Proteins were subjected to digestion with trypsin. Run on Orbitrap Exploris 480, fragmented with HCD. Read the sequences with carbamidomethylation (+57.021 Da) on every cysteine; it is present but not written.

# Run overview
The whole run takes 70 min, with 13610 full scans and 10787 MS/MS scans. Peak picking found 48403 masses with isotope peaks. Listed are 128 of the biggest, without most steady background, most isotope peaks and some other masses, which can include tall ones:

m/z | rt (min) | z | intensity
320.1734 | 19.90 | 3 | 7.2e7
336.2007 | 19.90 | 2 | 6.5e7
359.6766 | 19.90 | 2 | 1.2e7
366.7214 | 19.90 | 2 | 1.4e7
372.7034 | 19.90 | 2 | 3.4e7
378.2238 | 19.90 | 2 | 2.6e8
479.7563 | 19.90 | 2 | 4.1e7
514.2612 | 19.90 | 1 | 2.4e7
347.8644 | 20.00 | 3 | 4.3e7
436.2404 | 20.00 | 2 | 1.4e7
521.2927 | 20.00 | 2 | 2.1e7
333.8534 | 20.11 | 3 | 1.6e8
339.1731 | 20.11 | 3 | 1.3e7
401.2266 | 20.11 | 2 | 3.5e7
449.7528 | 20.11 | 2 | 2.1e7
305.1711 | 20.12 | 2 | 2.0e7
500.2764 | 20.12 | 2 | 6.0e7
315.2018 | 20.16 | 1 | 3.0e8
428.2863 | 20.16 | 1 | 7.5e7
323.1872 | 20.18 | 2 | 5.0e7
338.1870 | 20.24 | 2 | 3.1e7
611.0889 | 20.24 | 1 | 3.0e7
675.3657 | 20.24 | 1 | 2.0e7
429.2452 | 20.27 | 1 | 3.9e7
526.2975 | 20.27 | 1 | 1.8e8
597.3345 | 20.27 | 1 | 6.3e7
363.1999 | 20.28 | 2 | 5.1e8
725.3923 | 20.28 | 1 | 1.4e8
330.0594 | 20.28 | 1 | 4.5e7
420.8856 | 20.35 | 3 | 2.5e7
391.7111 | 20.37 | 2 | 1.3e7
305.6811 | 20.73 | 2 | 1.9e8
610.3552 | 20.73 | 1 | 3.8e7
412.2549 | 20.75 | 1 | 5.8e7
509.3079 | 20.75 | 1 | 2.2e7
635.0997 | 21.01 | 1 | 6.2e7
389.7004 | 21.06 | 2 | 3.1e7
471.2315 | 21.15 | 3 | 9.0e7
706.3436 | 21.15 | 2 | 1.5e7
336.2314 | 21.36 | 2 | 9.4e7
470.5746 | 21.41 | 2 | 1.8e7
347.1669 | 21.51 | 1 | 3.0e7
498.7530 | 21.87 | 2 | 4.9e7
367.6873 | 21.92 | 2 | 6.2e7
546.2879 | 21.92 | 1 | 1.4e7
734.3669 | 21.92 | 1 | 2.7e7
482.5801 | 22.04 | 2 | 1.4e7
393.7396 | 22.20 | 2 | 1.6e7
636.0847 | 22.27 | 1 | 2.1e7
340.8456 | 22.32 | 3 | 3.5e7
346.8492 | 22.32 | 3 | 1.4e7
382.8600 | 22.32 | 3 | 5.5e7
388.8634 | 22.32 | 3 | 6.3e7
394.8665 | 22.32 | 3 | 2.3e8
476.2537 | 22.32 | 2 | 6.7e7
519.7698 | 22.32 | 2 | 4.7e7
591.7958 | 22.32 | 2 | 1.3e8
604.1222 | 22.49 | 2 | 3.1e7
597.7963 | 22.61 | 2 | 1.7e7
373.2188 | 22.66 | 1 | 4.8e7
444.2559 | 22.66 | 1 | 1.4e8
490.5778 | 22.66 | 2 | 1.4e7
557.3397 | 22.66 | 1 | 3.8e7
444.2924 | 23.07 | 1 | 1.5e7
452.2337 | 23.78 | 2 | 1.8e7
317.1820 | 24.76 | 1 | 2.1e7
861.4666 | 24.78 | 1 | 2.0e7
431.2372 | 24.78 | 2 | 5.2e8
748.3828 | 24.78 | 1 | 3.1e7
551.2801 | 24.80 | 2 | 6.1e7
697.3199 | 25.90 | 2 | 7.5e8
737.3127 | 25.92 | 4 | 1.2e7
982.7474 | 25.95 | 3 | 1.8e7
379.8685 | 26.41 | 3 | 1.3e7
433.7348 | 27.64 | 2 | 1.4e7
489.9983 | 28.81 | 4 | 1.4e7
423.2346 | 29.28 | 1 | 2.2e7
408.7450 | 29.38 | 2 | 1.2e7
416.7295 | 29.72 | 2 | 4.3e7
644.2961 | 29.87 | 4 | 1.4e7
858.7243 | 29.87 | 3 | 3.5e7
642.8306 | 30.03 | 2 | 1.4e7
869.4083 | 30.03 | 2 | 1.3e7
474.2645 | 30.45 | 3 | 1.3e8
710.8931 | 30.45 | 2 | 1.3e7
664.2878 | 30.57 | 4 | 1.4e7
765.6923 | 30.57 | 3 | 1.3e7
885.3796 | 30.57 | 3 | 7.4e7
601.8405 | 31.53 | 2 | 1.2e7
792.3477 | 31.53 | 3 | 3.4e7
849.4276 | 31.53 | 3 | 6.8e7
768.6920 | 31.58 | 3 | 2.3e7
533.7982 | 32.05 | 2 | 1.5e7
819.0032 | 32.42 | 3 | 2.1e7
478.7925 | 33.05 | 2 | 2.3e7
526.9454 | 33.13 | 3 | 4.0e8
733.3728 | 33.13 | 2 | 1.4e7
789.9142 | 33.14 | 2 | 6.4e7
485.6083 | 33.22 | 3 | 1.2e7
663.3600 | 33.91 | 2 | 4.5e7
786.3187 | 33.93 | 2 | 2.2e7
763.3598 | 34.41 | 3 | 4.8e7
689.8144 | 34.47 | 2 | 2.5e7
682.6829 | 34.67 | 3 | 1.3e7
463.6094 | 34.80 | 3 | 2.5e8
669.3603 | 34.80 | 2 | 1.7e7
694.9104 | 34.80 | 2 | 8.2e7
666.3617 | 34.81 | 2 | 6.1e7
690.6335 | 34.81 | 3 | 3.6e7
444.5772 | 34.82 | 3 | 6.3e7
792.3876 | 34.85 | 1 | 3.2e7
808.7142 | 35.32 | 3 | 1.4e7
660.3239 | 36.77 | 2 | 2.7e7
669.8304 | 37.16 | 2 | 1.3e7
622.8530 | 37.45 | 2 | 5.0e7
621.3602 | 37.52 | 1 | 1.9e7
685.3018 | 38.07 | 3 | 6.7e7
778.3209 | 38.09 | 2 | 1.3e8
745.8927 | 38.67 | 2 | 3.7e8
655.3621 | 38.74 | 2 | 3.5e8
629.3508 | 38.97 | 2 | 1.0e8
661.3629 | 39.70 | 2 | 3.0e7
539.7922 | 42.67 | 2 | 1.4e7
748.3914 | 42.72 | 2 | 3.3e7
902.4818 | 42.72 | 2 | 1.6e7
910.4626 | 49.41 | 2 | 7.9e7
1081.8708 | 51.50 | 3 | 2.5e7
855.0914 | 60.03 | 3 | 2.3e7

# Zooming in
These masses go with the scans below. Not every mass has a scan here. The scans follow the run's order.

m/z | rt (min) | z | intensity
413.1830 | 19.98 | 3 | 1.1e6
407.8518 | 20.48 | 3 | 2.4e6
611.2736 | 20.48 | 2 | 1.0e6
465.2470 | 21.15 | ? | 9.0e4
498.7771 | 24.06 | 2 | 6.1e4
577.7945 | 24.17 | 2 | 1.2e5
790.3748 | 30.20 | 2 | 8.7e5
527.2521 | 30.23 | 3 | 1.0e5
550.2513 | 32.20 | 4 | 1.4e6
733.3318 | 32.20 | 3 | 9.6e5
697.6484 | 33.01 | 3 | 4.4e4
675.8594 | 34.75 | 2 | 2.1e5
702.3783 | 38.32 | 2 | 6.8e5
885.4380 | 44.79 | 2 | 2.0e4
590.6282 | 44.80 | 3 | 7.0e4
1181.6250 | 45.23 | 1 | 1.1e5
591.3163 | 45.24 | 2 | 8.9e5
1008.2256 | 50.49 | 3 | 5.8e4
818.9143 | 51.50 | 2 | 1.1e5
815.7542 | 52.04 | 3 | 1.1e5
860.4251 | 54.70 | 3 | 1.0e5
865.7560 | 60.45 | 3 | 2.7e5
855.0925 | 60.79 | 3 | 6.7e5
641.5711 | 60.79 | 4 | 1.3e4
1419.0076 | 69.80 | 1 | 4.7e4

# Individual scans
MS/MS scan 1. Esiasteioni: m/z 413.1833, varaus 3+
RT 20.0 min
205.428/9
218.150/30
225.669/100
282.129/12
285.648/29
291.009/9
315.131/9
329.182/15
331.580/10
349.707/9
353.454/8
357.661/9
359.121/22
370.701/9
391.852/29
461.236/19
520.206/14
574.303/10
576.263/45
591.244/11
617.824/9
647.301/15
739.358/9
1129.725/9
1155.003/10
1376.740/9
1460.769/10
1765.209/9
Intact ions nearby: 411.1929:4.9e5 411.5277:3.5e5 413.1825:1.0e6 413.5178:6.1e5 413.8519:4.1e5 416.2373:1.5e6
Interpretation: M[+15.9949]EKDAADNEAK
Probability correct: 99%
Peak assignments: 218.150 -> y2, 315.131 -> int(NEA), 329.182 -> y3-H2O, 359.121 -> int(DNE), 391.852 -> prec-CH4SO+++, 461.236 -> y4, 520.206 -> b4, 576.263 -> y5, 591.244 -> b5, 647.301 -> y6

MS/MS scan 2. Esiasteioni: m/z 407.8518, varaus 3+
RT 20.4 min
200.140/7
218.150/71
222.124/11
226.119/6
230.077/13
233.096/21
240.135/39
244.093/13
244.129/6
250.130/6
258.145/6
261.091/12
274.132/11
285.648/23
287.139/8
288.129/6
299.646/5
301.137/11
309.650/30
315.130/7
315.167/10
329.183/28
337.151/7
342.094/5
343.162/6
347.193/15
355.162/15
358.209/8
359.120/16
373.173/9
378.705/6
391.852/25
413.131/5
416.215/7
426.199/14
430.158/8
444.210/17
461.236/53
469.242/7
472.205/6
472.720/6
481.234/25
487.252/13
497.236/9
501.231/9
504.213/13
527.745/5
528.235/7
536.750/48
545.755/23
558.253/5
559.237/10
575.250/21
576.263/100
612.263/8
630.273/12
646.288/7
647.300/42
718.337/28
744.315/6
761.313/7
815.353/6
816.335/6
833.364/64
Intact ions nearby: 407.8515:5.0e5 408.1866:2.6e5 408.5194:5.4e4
Relative to scan 1, the neutral mass is about 15.99 Da lighter. Shared peaks include scan 1's y2, y4, y5 and y6. Moved by the same mass: that scan's b4 to 504.213, b5 to 575.250.
Interpretation: MEKDAADNEAK
Probability correct: 99%
Peak assignments: 200.140 -> y2-H2O, 218.150 -> y2, 230.077 -> int(DN), 233.096 -> a2, 240.135 -> int(EK-H2O), 244.093 -> int(NE), 244.129 -> int(KD), 258.145 -> int(EK), 261.091 -> b2, 288.129 -> b5++, 315.130 -> b6-NH3++, 315.167 -> int(KDA), 329.183 -> y3-H2O, 347.193 -> y3, 355.162 -> int(EKD-H2O), 359.120 -> int(DNE), 373.173 -> int(EKD), 430.158 -> int(ADNE), 444.210 -> y4-NH3, 461.236 -> y4, 472.720 -> y9-NH3++, 481.234 -> y9++, 504.213 -> b4, 536.750 -> y10-H2O++, 545.755 -> y10++, 558.253 -> y5-H2O, 559.237 -> y5-NH3, 575.250 -> b5, 576.263 -> y5, 630.273 -> y6-NH3, 646.288 -> b6, 647.300 -> y6, 718.337 -> y7, 761.313 -> b7, 815.353 -> y8-H2O, 816.335 -> y8-NH3, 833.364 -> y8

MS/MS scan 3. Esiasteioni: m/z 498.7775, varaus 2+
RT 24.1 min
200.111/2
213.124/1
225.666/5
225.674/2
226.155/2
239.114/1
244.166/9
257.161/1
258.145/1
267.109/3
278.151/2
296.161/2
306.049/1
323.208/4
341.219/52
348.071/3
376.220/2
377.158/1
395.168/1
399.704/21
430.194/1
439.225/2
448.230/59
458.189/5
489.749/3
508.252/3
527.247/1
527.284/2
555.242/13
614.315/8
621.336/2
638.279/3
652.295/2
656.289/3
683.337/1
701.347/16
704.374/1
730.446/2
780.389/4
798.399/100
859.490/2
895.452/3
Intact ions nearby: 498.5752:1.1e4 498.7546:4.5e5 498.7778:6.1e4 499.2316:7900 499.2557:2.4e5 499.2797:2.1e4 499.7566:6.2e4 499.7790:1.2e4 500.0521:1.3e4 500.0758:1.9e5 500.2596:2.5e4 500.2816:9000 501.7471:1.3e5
Interpretation: HEQLITQK
Probability correct: 90%
Peak assignments: 239.114 -> a2, 257.161 -> y2-H2O, 258.145 -> y2-NH3, 267.109 -> b2, 376.220 -> y3, 377.158 -> b3-H2O, 395.168 -> b3, 508.252 -> b4, 621.336 -> b5, 704.374 -> b6-H2O, 730.446 -> y6, 859.490 -> y7
Looks chimeric with: TPPSSGEPPK, 2+, precursor 498.75. Ions: 244.166 -> y2, 296.161 -> b3, 341.219 -> y3, 527.247 -> b6, 527.284 -> y5, 614.315 -> y6, 656.289 -> b7, 701.347 -> y7, 798.399 -> y8, 895.452 -> y9

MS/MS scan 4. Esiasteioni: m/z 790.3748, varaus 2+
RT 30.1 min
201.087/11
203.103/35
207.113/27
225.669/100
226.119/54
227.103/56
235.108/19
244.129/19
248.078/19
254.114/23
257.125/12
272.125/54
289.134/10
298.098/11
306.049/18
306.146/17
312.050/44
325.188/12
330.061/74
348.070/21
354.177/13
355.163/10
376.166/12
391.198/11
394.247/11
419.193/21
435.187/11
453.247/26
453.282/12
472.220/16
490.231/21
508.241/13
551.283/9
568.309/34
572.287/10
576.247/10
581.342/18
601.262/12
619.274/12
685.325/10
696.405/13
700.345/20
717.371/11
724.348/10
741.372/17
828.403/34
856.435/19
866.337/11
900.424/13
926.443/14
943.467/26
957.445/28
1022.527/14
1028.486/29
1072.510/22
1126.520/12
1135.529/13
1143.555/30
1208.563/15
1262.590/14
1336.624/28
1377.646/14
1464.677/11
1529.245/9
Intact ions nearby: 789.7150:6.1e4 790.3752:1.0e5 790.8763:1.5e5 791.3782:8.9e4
Interpretation: TTSFAESCKPVQQP
Probability correct: 99%
Peak assignments: 203.103 -> b2, 226.119 -> y2-H2O, 227.103 -> y2-NH3, 244.129 -> y2, 272.125 -> b3-H2O, 306.146 -> int(SFA), 325.188 -> int(PVQ), 354.177 -> y3-H2O, 355.163 -> y3-NH3, 376.166 -> int(SCK), 419.193 -> b4-H2O, 435.187 -> int(SFAE), 453.247 -> y4-H2O, 453.282 -> int(KPVQ), 490.231 -> b5-H2O, 508.241 -> b5, 551.283 -> y5-NH3, 568.309 -> y5, 619.274 -> b6-H2O, 696.405 -> y6, 856.435 -> y7, 866.337 -> b8-H2O, 926.443 -> y8-NH3, 943.467 -> y8, 1072.510 -> y9, 1126.520 -> y10-NH3, 1143.555 -> y10, 1208.563 -> b11, 1336.624 -> b12, 1377.646 -> y12, 1464.677 -> b13

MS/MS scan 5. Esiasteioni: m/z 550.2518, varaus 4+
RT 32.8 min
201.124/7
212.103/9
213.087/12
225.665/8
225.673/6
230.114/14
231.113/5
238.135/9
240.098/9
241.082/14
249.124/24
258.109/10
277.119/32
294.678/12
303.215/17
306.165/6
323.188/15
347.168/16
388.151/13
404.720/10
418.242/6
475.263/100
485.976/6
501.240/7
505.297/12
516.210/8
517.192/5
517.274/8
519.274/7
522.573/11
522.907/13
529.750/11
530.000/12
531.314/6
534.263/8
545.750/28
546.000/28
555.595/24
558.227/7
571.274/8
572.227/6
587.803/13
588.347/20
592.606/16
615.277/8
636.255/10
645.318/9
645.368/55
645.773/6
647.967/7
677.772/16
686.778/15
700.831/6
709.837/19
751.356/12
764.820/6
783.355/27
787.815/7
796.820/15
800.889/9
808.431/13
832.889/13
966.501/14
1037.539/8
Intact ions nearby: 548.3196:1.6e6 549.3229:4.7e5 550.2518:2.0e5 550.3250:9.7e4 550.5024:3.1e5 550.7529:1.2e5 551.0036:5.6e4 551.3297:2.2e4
Interpretation: QEFEVM[+15.9949]EDHAGTYGLGDRK
Probability correct: 99%
Peak assignments: 230.114 -> a2, 238.135 -> y4++, 240.098 -> b2-H2O, 241.082 -> b2-NH3, 249.124 -> int(EF-CO), 258.109 -> b2, 277.119 -> int(EF), 294.678 -> y5++, 303.215 -> y2, 323.188 -> y6++, 388.151 -> b3-NH3, 404.720 -> y7++, 418.242 -> y3, 475.263 -> y4, 485.976 -> y17++++, 516.210 -> b4-H2O, 517.192 -> b4-NH3, 519.274 -> y10++, 522.573 -> y14+++, 522.907 -> y14+++ 13C, 545.750 -> prec-H2O++++, 546.000 -> prec-NH3++++, 555.595 -> y15+++, 572.227 -> b9-H2O++, 587.803 -> y11++, 588.347 -> y5, 615.277 -> b5-H2O, 636.255 -> b11-H2O++, 645.318 -> y12++, 645.368 -> y6, 686.778 -> b12-H2O++, 700.831 -> y13-H2O++, 709.837 -> y13++, 751.356 -> y14-CH4SO++, 783.355 -> y14++, 796.820 -> b14-H2O++, 800.889 -> y15-CH4SO++, 808.431 -> y7, 832.889 -> y15++, 966.501 -> y9, 1037.539 -> y10

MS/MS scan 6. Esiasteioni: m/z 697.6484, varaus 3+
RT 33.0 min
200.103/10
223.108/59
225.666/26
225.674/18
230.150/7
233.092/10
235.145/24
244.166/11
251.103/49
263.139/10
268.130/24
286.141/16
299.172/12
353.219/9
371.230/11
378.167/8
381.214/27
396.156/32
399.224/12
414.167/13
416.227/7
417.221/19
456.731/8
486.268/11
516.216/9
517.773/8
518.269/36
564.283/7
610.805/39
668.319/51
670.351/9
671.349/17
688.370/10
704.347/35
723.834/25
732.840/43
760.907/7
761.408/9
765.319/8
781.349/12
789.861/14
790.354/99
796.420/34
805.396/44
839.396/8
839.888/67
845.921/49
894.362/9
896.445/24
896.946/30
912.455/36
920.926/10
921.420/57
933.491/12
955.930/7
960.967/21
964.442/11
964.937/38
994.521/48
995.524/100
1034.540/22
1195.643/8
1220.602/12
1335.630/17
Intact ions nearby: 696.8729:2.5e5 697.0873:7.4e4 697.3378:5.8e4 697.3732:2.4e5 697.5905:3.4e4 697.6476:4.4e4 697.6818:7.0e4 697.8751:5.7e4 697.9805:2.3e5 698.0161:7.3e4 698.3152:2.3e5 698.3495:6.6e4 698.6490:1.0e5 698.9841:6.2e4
Interpretation: YSYVDENGETKTWTGQGR
Probability correct: 90%
Peak assignments: 223.108 -> a2, 233.092 -> b2-H2O, 251.103 -> b2, 378.167 -> int(YVD), 396.156 -> b3-H2O, 414.167 -> b3, 416.227 -> int(KTW), 417.221 -> y4, 517.773 -> y9++, 518.269 -> y5, 610.805 -> y11++, 704.347 -> y6, 723.834 -> y13-NH3++, 781.349 -> y14-NH3++, 789.861 -> y14++, 805.396 -> y7, 839.396 -> y15++, 920.926 -> y16++, 933.491 -> y8, 955.930 -> y17-NH3++, 964.442 -> y17++, 1034.540 -> y9, 1220.602 -> y11

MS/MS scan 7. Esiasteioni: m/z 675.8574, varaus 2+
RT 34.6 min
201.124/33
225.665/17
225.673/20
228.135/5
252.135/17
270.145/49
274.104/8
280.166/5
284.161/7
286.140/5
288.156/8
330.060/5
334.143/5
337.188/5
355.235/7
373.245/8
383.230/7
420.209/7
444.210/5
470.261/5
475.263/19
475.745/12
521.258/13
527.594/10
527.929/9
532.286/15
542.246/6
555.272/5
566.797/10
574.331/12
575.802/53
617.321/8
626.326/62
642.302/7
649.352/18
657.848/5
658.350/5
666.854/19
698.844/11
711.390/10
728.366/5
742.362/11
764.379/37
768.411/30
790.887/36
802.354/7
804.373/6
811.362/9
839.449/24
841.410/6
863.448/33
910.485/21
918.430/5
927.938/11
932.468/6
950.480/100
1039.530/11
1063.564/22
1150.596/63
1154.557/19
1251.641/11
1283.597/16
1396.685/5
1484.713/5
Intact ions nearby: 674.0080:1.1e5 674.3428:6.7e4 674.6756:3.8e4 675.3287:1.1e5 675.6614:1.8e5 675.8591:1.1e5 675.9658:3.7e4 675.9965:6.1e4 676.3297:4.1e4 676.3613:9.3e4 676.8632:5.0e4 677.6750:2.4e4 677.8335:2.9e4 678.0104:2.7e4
Interpretation: VTSLSVDKTSGEK
Probability correct: 99%
Peak assignments: 201.124 -> b2, 270.145 -> b3-H2O, 274.104 -> int(SGE), 288.156 -> b3, 383.230 -> b4-H2O, 420.209 -> y4, 470.261 -> b5-H2O, 475.745 -> y9++, 521.258 -> y5, 532.286 -> y10++, 566.797 -> y11-H2O++, 575.802 -> y11++, 617.321 -> y12-H2O++, 626.326 -> y12++, 649.352 -> y6, 666.854 -> prec-H2O++, 764.379 -> y7, 863.448 -> y8, 932.468 -> y9-H2O, 950.480 -> y9, 1063.564 -> y10, 1150.596 -> y11, 1251.641 -> y12

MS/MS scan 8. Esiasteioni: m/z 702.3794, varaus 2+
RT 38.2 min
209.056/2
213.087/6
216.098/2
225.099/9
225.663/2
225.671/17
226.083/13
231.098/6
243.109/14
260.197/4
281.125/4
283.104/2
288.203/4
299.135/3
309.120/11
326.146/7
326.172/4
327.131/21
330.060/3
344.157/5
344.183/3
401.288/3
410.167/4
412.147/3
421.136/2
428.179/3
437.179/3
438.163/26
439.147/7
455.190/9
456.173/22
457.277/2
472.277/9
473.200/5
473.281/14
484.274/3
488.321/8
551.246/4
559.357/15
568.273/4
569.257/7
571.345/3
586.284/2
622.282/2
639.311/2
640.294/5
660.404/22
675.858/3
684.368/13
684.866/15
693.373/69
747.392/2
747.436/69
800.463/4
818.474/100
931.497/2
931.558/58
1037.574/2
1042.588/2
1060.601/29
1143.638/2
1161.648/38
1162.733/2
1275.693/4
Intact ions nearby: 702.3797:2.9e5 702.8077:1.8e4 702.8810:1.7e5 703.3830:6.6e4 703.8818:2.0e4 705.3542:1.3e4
Interpretation: QNTELASTASLLR
Probability correct: 99%
Peak assignments: 213.087 -> int(TE-H2O), 216.098 -> int(NT), 225.099 -> b2-H2O, 226.083 -> b2-NH3, 231.098 -> int(TE), 243.109 -> b2, 288.203 -> y2, 326.146 -> b3-H2O, 326.172 -> int(TEL-H2O), 327.131 -> b3-NH3, 344.157 -> b3, 344.183 -> int(TEL), 401.288 -> y3, 455.190 -> b4-H2O, 456.173 -> b4-NH3, 457.277 -> y9-H2O++, 473.200 -> b4, 488.321 -> y4, 559.357 -> y5, 568.273 -> b5-H2O, 569.257 -> b5-NH3, 586.284 -> b5, 639.311 -> b6-H2O, 640.294 -> b6-NH3, 660.404 -> y6, 693.373 -> prec-H2O++, 747.436 -> y7, 800.463 -> y8-H2O, 818.474 -> y8, 931.558 -> y9, 1042.588 -> y10-H2O, 1060.601 -> y10, 1143.638 -> y11-H2O, 1161.648 -> y11, 1275.693 -> y12

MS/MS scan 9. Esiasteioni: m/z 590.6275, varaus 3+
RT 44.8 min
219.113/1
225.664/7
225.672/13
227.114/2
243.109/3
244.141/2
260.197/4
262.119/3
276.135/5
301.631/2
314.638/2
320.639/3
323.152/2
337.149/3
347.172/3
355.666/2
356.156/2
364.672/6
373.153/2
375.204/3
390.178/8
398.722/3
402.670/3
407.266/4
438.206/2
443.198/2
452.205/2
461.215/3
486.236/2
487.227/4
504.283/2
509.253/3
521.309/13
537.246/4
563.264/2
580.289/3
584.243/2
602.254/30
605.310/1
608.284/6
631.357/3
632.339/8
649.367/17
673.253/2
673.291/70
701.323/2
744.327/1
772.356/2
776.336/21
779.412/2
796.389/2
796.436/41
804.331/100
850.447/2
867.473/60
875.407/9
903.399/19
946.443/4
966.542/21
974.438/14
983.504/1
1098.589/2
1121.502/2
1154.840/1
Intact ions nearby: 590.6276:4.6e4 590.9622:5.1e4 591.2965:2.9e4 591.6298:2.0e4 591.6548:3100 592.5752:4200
Interpretation: SRQDDAMVAFQNFIK
Probability correct: 99%
Peak assignments: 219.113 -> int(AF), 227.114 -> b2-NH3, 243.109 -> int(QN), 244.141 -> b2, 260.197 -> y2, 262.119 -> int(NF), 276.135 -> int(FQ), 301.631 -> b5++, 337.149 -> b6++, 347.172 -> int(AFQ), 375.204 -> int(NFI), 390.178 -> int(FQN), 398.722 -> y6++, 402.670 -> b7++, 407.266 -> y3, 443.198 -> b8-H2O++, 452.205 -> b8++, 461.215 -> int(AFQN), 487.227 -> b4, 504.283 -> y4-NH3, 521.309 -> y4, 537.246 -> int(FQNF), 584.243 -> b5-H2O, 602.254 -> b5, 632.339 -> y5-NH3, 649.367 -> y5, 673.291 -> b6, 776.336 -> a7, 779.412 -> y6-NH3, 796.436 -> y6, 804.331 -> b7, 850.447 -> y7-NH3, 867.473 -> y7, 875.407 -> a8, 903.399 -> b8, 946.443 -> a9, 966.542 -> y8, 974.438 -> b9, 1121.502 -> b10

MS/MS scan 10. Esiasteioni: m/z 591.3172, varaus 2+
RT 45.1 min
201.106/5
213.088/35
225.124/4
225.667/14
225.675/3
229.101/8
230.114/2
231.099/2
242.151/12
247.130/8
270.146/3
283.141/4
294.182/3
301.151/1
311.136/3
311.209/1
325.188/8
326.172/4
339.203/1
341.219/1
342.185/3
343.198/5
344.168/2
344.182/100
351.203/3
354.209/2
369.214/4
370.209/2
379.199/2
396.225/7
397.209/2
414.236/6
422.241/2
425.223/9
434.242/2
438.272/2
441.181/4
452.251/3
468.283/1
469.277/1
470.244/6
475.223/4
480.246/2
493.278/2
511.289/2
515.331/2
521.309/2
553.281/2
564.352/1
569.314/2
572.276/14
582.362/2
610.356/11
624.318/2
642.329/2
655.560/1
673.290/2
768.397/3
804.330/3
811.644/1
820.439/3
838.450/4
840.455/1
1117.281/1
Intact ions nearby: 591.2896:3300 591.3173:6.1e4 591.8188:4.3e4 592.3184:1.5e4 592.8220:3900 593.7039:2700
Interpretation: LQTAPVPMPDL
Probability correct: 99%
Peak assignments: 201.106 -> int(PM-CO), 213.088 -> int(PD), 225.124 -> b2-NH3, 229.101 -> int(PM), 230.114 -> int(QT), 242.151 -> b2, 247.130 -> y2, 270.146 -> int(TAP), 283.141 -> int(QTA-H2O), 294.182 -> int(PVP), 301.151 -> int(QTA), 325.188 -> b3-H2O, 326.172 -> b3-NH3, 343.198 -> b3, 344.182 -> y3, 369.214 -> int(TAPV), 396.225 -> b4-H2O, 397.209 -> b4-NH3, 414.236 -> b4, 425.223 -> int(PVPM), 441.181 -> int(PMPD), 475.223 -> y4, 493.278 -> b5-H2O, 511.289 -> b5, 572.276 -> y5, 582.362 -> a6, 610.356 -> b6, 768.397 -> y7, 820.439 -> b8-H2O, 838.450 -> b8

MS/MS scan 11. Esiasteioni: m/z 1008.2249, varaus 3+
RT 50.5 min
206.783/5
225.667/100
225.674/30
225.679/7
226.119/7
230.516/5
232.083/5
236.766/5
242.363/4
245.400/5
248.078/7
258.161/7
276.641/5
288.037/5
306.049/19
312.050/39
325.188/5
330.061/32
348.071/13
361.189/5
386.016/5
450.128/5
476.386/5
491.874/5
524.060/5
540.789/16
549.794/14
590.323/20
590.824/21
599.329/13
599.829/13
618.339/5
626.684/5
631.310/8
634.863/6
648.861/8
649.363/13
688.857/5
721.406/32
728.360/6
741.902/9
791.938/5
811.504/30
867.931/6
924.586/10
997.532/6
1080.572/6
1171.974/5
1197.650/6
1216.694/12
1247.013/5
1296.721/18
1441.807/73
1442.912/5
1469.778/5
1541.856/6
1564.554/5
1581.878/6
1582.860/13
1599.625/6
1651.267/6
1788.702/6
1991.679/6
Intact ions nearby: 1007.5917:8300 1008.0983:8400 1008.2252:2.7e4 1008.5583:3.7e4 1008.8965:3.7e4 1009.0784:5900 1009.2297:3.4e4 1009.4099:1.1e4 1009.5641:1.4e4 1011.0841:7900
Interpretation: IGQVKDENITVVWVPGAYELPLAAGALAK
Probability correct: 90%
Peak assignments: 226.119 -> int(PGA), 325.188 -> int(VPGA), 540.789 -> b10-H2O++, 549.794 -> b10++, 590.323 -> b11-H2O++, 590.824 -> b11-H2O++ 13C, 599.329 -> b11++, 599.829 -> b11++ 13C, 631.310 -> int(PGAYEL), 648.861 -> b12++, 649.363 -> b12++ 13C, 721.406 -> y15++, 741.902 -> b13++, 811.504 -> y9, 924.586 -> y10, 997.532 -> b9, 1080.572 -> b10-H2O, 1197.650 -> b11, 1216.694 -> y12, 1296.721 -> b12, 1441.807 -> y15, 1581.878 -> b14

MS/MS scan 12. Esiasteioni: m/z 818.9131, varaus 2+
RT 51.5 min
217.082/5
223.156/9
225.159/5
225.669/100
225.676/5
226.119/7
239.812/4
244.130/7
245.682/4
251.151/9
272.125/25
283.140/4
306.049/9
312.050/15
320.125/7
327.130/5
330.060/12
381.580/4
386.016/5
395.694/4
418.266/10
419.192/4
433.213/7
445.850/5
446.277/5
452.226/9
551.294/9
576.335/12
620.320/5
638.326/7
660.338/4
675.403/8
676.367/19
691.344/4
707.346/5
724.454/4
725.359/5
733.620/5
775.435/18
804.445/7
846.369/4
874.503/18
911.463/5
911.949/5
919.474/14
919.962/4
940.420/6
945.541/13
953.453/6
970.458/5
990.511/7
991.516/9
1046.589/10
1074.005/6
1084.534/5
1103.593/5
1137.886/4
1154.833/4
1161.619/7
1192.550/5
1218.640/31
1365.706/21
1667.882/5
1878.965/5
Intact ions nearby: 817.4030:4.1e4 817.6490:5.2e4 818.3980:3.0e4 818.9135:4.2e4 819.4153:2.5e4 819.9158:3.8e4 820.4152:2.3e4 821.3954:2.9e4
Interpretation: DGVFGDTAVVTEWLK
Probability correct: 99%
Peak assignments: 244.130 -> a3, 272.125 -> b3, 320.125 -> int(FGD), 419.192 -> b4, 446.277 -> y3, 676.367 -> y5, 775.435 -> y6, 874.503 -> y7, 945.541 -> y8, 1046.589 -> y9, 1161.619 -> y10, 1218.640 -> y11, 1365.706 -> y12

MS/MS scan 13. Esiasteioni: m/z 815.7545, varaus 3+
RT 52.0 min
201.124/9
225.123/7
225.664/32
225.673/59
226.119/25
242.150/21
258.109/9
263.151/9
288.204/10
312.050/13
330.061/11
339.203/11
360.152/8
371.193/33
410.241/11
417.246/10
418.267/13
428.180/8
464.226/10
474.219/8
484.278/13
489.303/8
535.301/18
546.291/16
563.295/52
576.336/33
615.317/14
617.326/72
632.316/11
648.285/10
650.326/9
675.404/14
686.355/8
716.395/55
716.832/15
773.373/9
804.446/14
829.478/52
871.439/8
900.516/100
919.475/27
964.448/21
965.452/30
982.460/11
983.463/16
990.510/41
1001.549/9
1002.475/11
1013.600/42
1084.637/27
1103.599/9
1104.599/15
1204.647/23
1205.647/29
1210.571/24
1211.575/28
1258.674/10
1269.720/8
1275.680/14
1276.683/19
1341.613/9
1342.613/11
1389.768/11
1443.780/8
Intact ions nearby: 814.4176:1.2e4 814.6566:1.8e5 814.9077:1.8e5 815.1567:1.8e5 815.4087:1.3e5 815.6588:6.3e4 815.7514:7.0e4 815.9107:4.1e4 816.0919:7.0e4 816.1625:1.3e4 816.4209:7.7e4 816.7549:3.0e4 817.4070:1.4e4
Interpretation: IQELMAQGMSSGQAIALVAEELR
Probability correct: 99%
Peak assignments: 225.123 -> b2-NH3, 242.150 -> b2, 288.204 -> y2, 360.152 -> int(SSGQ), 371.193 -> b3, 417.246 -> y3, 484.278 -> b4, 546.291 -> y4, 615.317 -> b5, 617.326 -> y5, 686.355 -> b6, 716.395 -> y6, 829.478 -> y7, 871.439 -> b8, 900.516 -> y8, 1002.475 -> b9, 1013.600 -> y9, 1084.637 -> y10, 1269.720 -> y12, 1443.780 -> y14

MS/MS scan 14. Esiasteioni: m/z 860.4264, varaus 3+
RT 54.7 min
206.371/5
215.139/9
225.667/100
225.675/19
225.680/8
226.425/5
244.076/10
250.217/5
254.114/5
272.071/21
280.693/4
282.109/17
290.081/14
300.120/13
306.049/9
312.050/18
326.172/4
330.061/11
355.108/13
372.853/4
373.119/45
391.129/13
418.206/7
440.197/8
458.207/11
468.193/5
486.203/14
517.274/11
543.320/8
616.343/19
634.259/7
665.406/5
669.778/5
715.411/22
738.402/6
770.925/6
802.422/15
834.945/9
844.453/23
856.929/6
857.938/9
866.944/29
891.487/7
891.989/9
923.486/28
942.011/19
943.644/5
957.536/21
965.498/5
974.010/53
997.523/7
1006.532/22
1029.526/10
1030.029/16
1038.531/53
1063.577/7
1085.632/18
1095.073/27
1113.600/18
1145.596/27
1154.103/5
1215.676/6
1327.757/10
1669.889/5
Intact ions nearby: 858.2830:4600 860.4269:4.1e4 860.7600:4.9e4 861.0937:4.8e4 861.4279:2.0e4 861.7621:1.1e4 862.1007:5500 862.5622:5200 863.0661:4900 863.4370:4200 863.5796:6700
Interpretation: ECTLETLEEM[+15.9949]LEKLEVVVNER
Probability correct: 99%
Peak assignments: 215.139 -> int(TL), 272.071 -> b2-H2O, 290.081 -> b2, 373.119 -> b3-H2O, 391.129 -> b3, 418.206 -> y3, 486.203 -> b4-H2O, 517.274 -> y4, 543.320 -> y9++, 616.343 -> y5, 715.411 -> y6, 802.422 -> y13++, 834.945 -> y14-CH4SO++, 844.453 -> y7, 857.938 -> y14-H2O++, 866.944 -> y14++, 891.487 -> y15-CH4SO++, 891.989 -> y15-CH4SO++ 13C, 923.486 -> y15++, 942.011 -> y16-CH4SO++, 957.536 -> y8, 965.498 -> y16-NH3++, 974.010 -> y16++, 1006.532 -> y17-CH4SO++, 1029.526 -> y17-H2O++, 1030.029 -> y17-H2O++ 13C, 1038.531 -> y17++, 1085.632 -> y9, 1095.073 -> y18++, 1113.600 -> y19-CH4SO++, 1145.596 -> y19++, 1327.757 -> y11

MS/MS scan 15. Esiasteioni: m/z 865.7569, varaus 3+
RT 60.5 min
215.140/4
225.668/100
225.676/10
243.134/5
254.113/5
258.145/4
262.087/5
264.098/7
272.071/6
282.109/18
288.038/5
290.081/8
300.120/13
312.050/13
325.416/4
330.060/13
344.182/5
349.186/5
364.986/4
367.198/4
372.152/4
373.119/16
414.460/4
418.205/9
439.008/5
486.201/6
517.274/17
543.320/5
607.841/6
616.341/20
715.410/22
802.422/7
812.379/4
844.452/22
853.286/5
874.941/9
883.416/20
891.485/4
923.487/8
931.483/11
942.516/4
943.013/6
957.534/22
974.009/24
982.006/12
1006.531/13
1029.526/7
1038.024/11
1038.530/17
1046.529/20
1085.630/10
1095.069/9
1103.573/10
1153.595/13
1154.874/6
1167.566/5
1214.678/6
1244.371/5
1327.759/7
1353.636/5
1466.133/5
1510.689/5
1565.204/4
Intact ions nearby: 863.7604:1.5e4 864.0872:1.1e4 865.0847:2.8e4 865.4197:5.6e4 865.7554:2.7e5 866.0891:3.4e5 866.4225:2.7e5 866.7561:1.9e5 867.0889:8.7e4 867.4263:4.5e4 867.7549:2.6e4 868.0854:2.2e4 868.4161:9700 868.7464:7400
Relative to scan 14, the neutral mass is about 15.99 Da heavier. The peaks in common include scan 14's y4, y5, y6, y7, y8, y9, y9++ and y11. Shifted by that mass, divided by the ion's charge: that scan's y14++ to 874.941, y15++ to 931.483, y16++ to 982.006, y17++ to 1046.529, y19++ to 1153.595.
Interpretation: ECTLETLEEM[+31.9898]LEKLEVVVNER
Probability correct: 85%
Competing matches: something unlisted (prob. 15%)
Peak assignments: 262.087 -> a2, 272.071 -> b2-H2O, 290.081 -> b2, 344.182 -> int(TLE), 373.119 -> b3-H2O, 418.205 -> y3, 486.201 -> b4-H2O, 517.274 -> y4, 543.320 -> y9++, 607.841 -> y10++, 616.341 -> y5, 715.410 -> y6, 844.452 -> y7, 874.941 -> y14++, 931.483 -> y15++, 957.534 -> y8, 982.006 -> y16++, 1038.024 -> y17-NH3++, 1038.530 -> y17-NH3++ 13C, 1046.529 -> y17++, 1085.630 -> y9, 1153.595 -> y19++, 1214.678 -> y10, 1327.759 -> y11

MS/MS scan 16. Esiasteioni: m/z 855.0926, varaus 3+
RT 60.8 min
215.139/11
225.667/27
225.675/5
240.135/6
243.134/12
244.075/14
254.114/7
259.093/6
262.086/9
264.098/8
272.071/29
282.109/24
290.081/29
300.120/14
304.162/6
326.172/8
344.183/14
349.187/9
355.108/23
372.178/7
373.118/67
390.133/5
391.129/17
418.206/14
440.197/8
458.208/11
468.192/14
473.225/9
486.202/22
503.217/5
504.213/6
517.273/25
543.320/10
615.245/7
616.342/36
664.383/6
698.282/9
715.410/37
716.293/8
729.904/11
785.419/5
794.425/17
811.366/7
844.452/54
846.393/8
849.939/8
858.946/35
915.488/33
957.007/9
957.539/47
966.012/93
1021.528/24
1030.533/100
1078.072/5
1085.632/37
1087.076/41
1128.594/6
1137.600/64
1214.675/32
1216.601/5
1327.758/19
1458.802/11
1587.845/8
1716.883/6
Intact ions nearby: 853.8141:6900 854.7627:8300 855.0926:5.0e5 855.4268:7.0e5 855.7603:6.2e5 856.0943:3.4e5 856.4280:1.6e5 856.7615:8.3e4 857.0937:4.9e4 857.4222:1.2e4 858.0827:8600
Compared with scan 14, the neutral mass is about 16.00 Da lighter. The peaks in common include scan 14's y4, y5, y6, y7, y8, y9, y9++ and y11. Shifted by that mass, divided by the ion's charge: that scan's y13++ to 794.425, y14++ to 858.946, y15++ to 915.488, y16++ to 966.012, y17++ to 1030.533.
Interpretation: ECTLETLEEMLEKLEVVVNER
Probability correct: 99%
Peak assignments: 215.139 -> int(TL), 243.134 -> int(LE), 259.093 -> int(EE), 262.086 -> a2, 272.071 -> b2-H2O, 290.081 -> b2, 304.162 -> y2, 326.172 -> int(TLE-H2O), 344.183 -> int(TLE), 372.178 -> int(LEE), 373.118 -> b3-H2O, 390.133 -> int(EEM), 391.129 -> b3, 418.206 -> y3, 473.225 -> int(ETLE), 486.202 -> b4-H2O, 503.217 -> int(LEEM), 504.213 -> b4, 517.273 -> y4, 543.320 -> y9++, 615.245 -> b5-H2O, 616.342 -> y5, 664.383 -> y11++, 715.410 -> y6, 716.293 -> b6-H2O, 729.904 -> y12++, 785.419 -> y13-H2O++, 794.425 -> y13++, 844.452 -> y7, 849.939 -> y14-H2O++, 858.946 -> y14++, 915.488 -> y15++, 957.007 -> y16-H2O++, 957.539 -> y8, 966.012 -> y16++, 1021.528 -> y17-H2O++, 1030.533 -> y17++, 1078.072 -> y18-H2O++, 1085.632 -> y9, 1087.076 -> y18++, 1128.594 -> y19-H2O++, 1137.600 -> y19++, 1214.675 -> y10, 1327.758 -> y11, 1458.802 -> y12, 1587.845 -> y13, 1716.883 -> y14

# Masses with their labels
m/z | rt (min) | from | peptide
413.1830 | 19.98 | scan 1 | M[+15.9949]EKDAADNEAK
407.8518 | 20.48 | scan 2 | MEKDAADNEAK
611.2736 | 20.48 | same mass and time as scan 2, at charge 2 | MEKDAADNEAK
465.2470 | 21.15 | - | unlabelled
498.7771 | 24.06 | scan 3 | HEQLITQK
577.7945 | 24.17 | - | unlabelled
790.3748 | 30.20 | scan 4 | TTSFAESCKPVQQP
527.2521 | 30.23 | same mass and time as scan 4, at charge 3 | TTSFAESCKPVQQP
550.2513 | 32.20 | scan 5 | QEFEVM[+15.9949]EDHAGTYGLGDRK
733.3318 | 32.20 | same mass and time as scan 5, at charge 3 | QEFEVM[+15.9949]EDHAGTYGLGDRK
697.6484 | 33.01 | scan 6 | YSYVDENGETKTWTGQGR
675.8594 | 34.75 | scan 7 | VTSLSVDKTSGEK
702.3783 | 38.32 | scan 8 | QNTELASTASLLR
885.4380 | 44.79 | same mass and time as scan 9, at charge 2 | SRQDDAMVAFQNFIK
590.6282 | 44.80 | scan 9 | SRQDDAMVAFQNFIK
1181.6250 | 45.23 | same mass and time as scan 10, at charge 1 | LQTAPVPMPDL
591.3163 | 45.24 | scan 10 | LQTAPVPMPDL
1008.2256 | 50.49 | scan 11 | IGQVKDENITVVWVPGAYELPLAAGALAK
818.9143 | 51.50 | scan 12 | DGVFGDTAVVTEWLK
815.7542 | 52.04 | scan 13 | IQELMAQGMSSGQAIALVAEELR
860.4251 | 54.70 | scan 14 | ECTLETLEEM[+15.9949]LEKLEVVVNER
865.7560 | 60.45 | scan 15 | ECTLETLEEM[+31.9898]LEKLEVVVNER
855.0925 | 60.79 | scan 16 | ECTLETLEEMLEKLEVVVNER
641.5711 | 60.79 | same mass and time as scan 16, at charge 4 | ECTLETLEEMLEKLEVVVNER
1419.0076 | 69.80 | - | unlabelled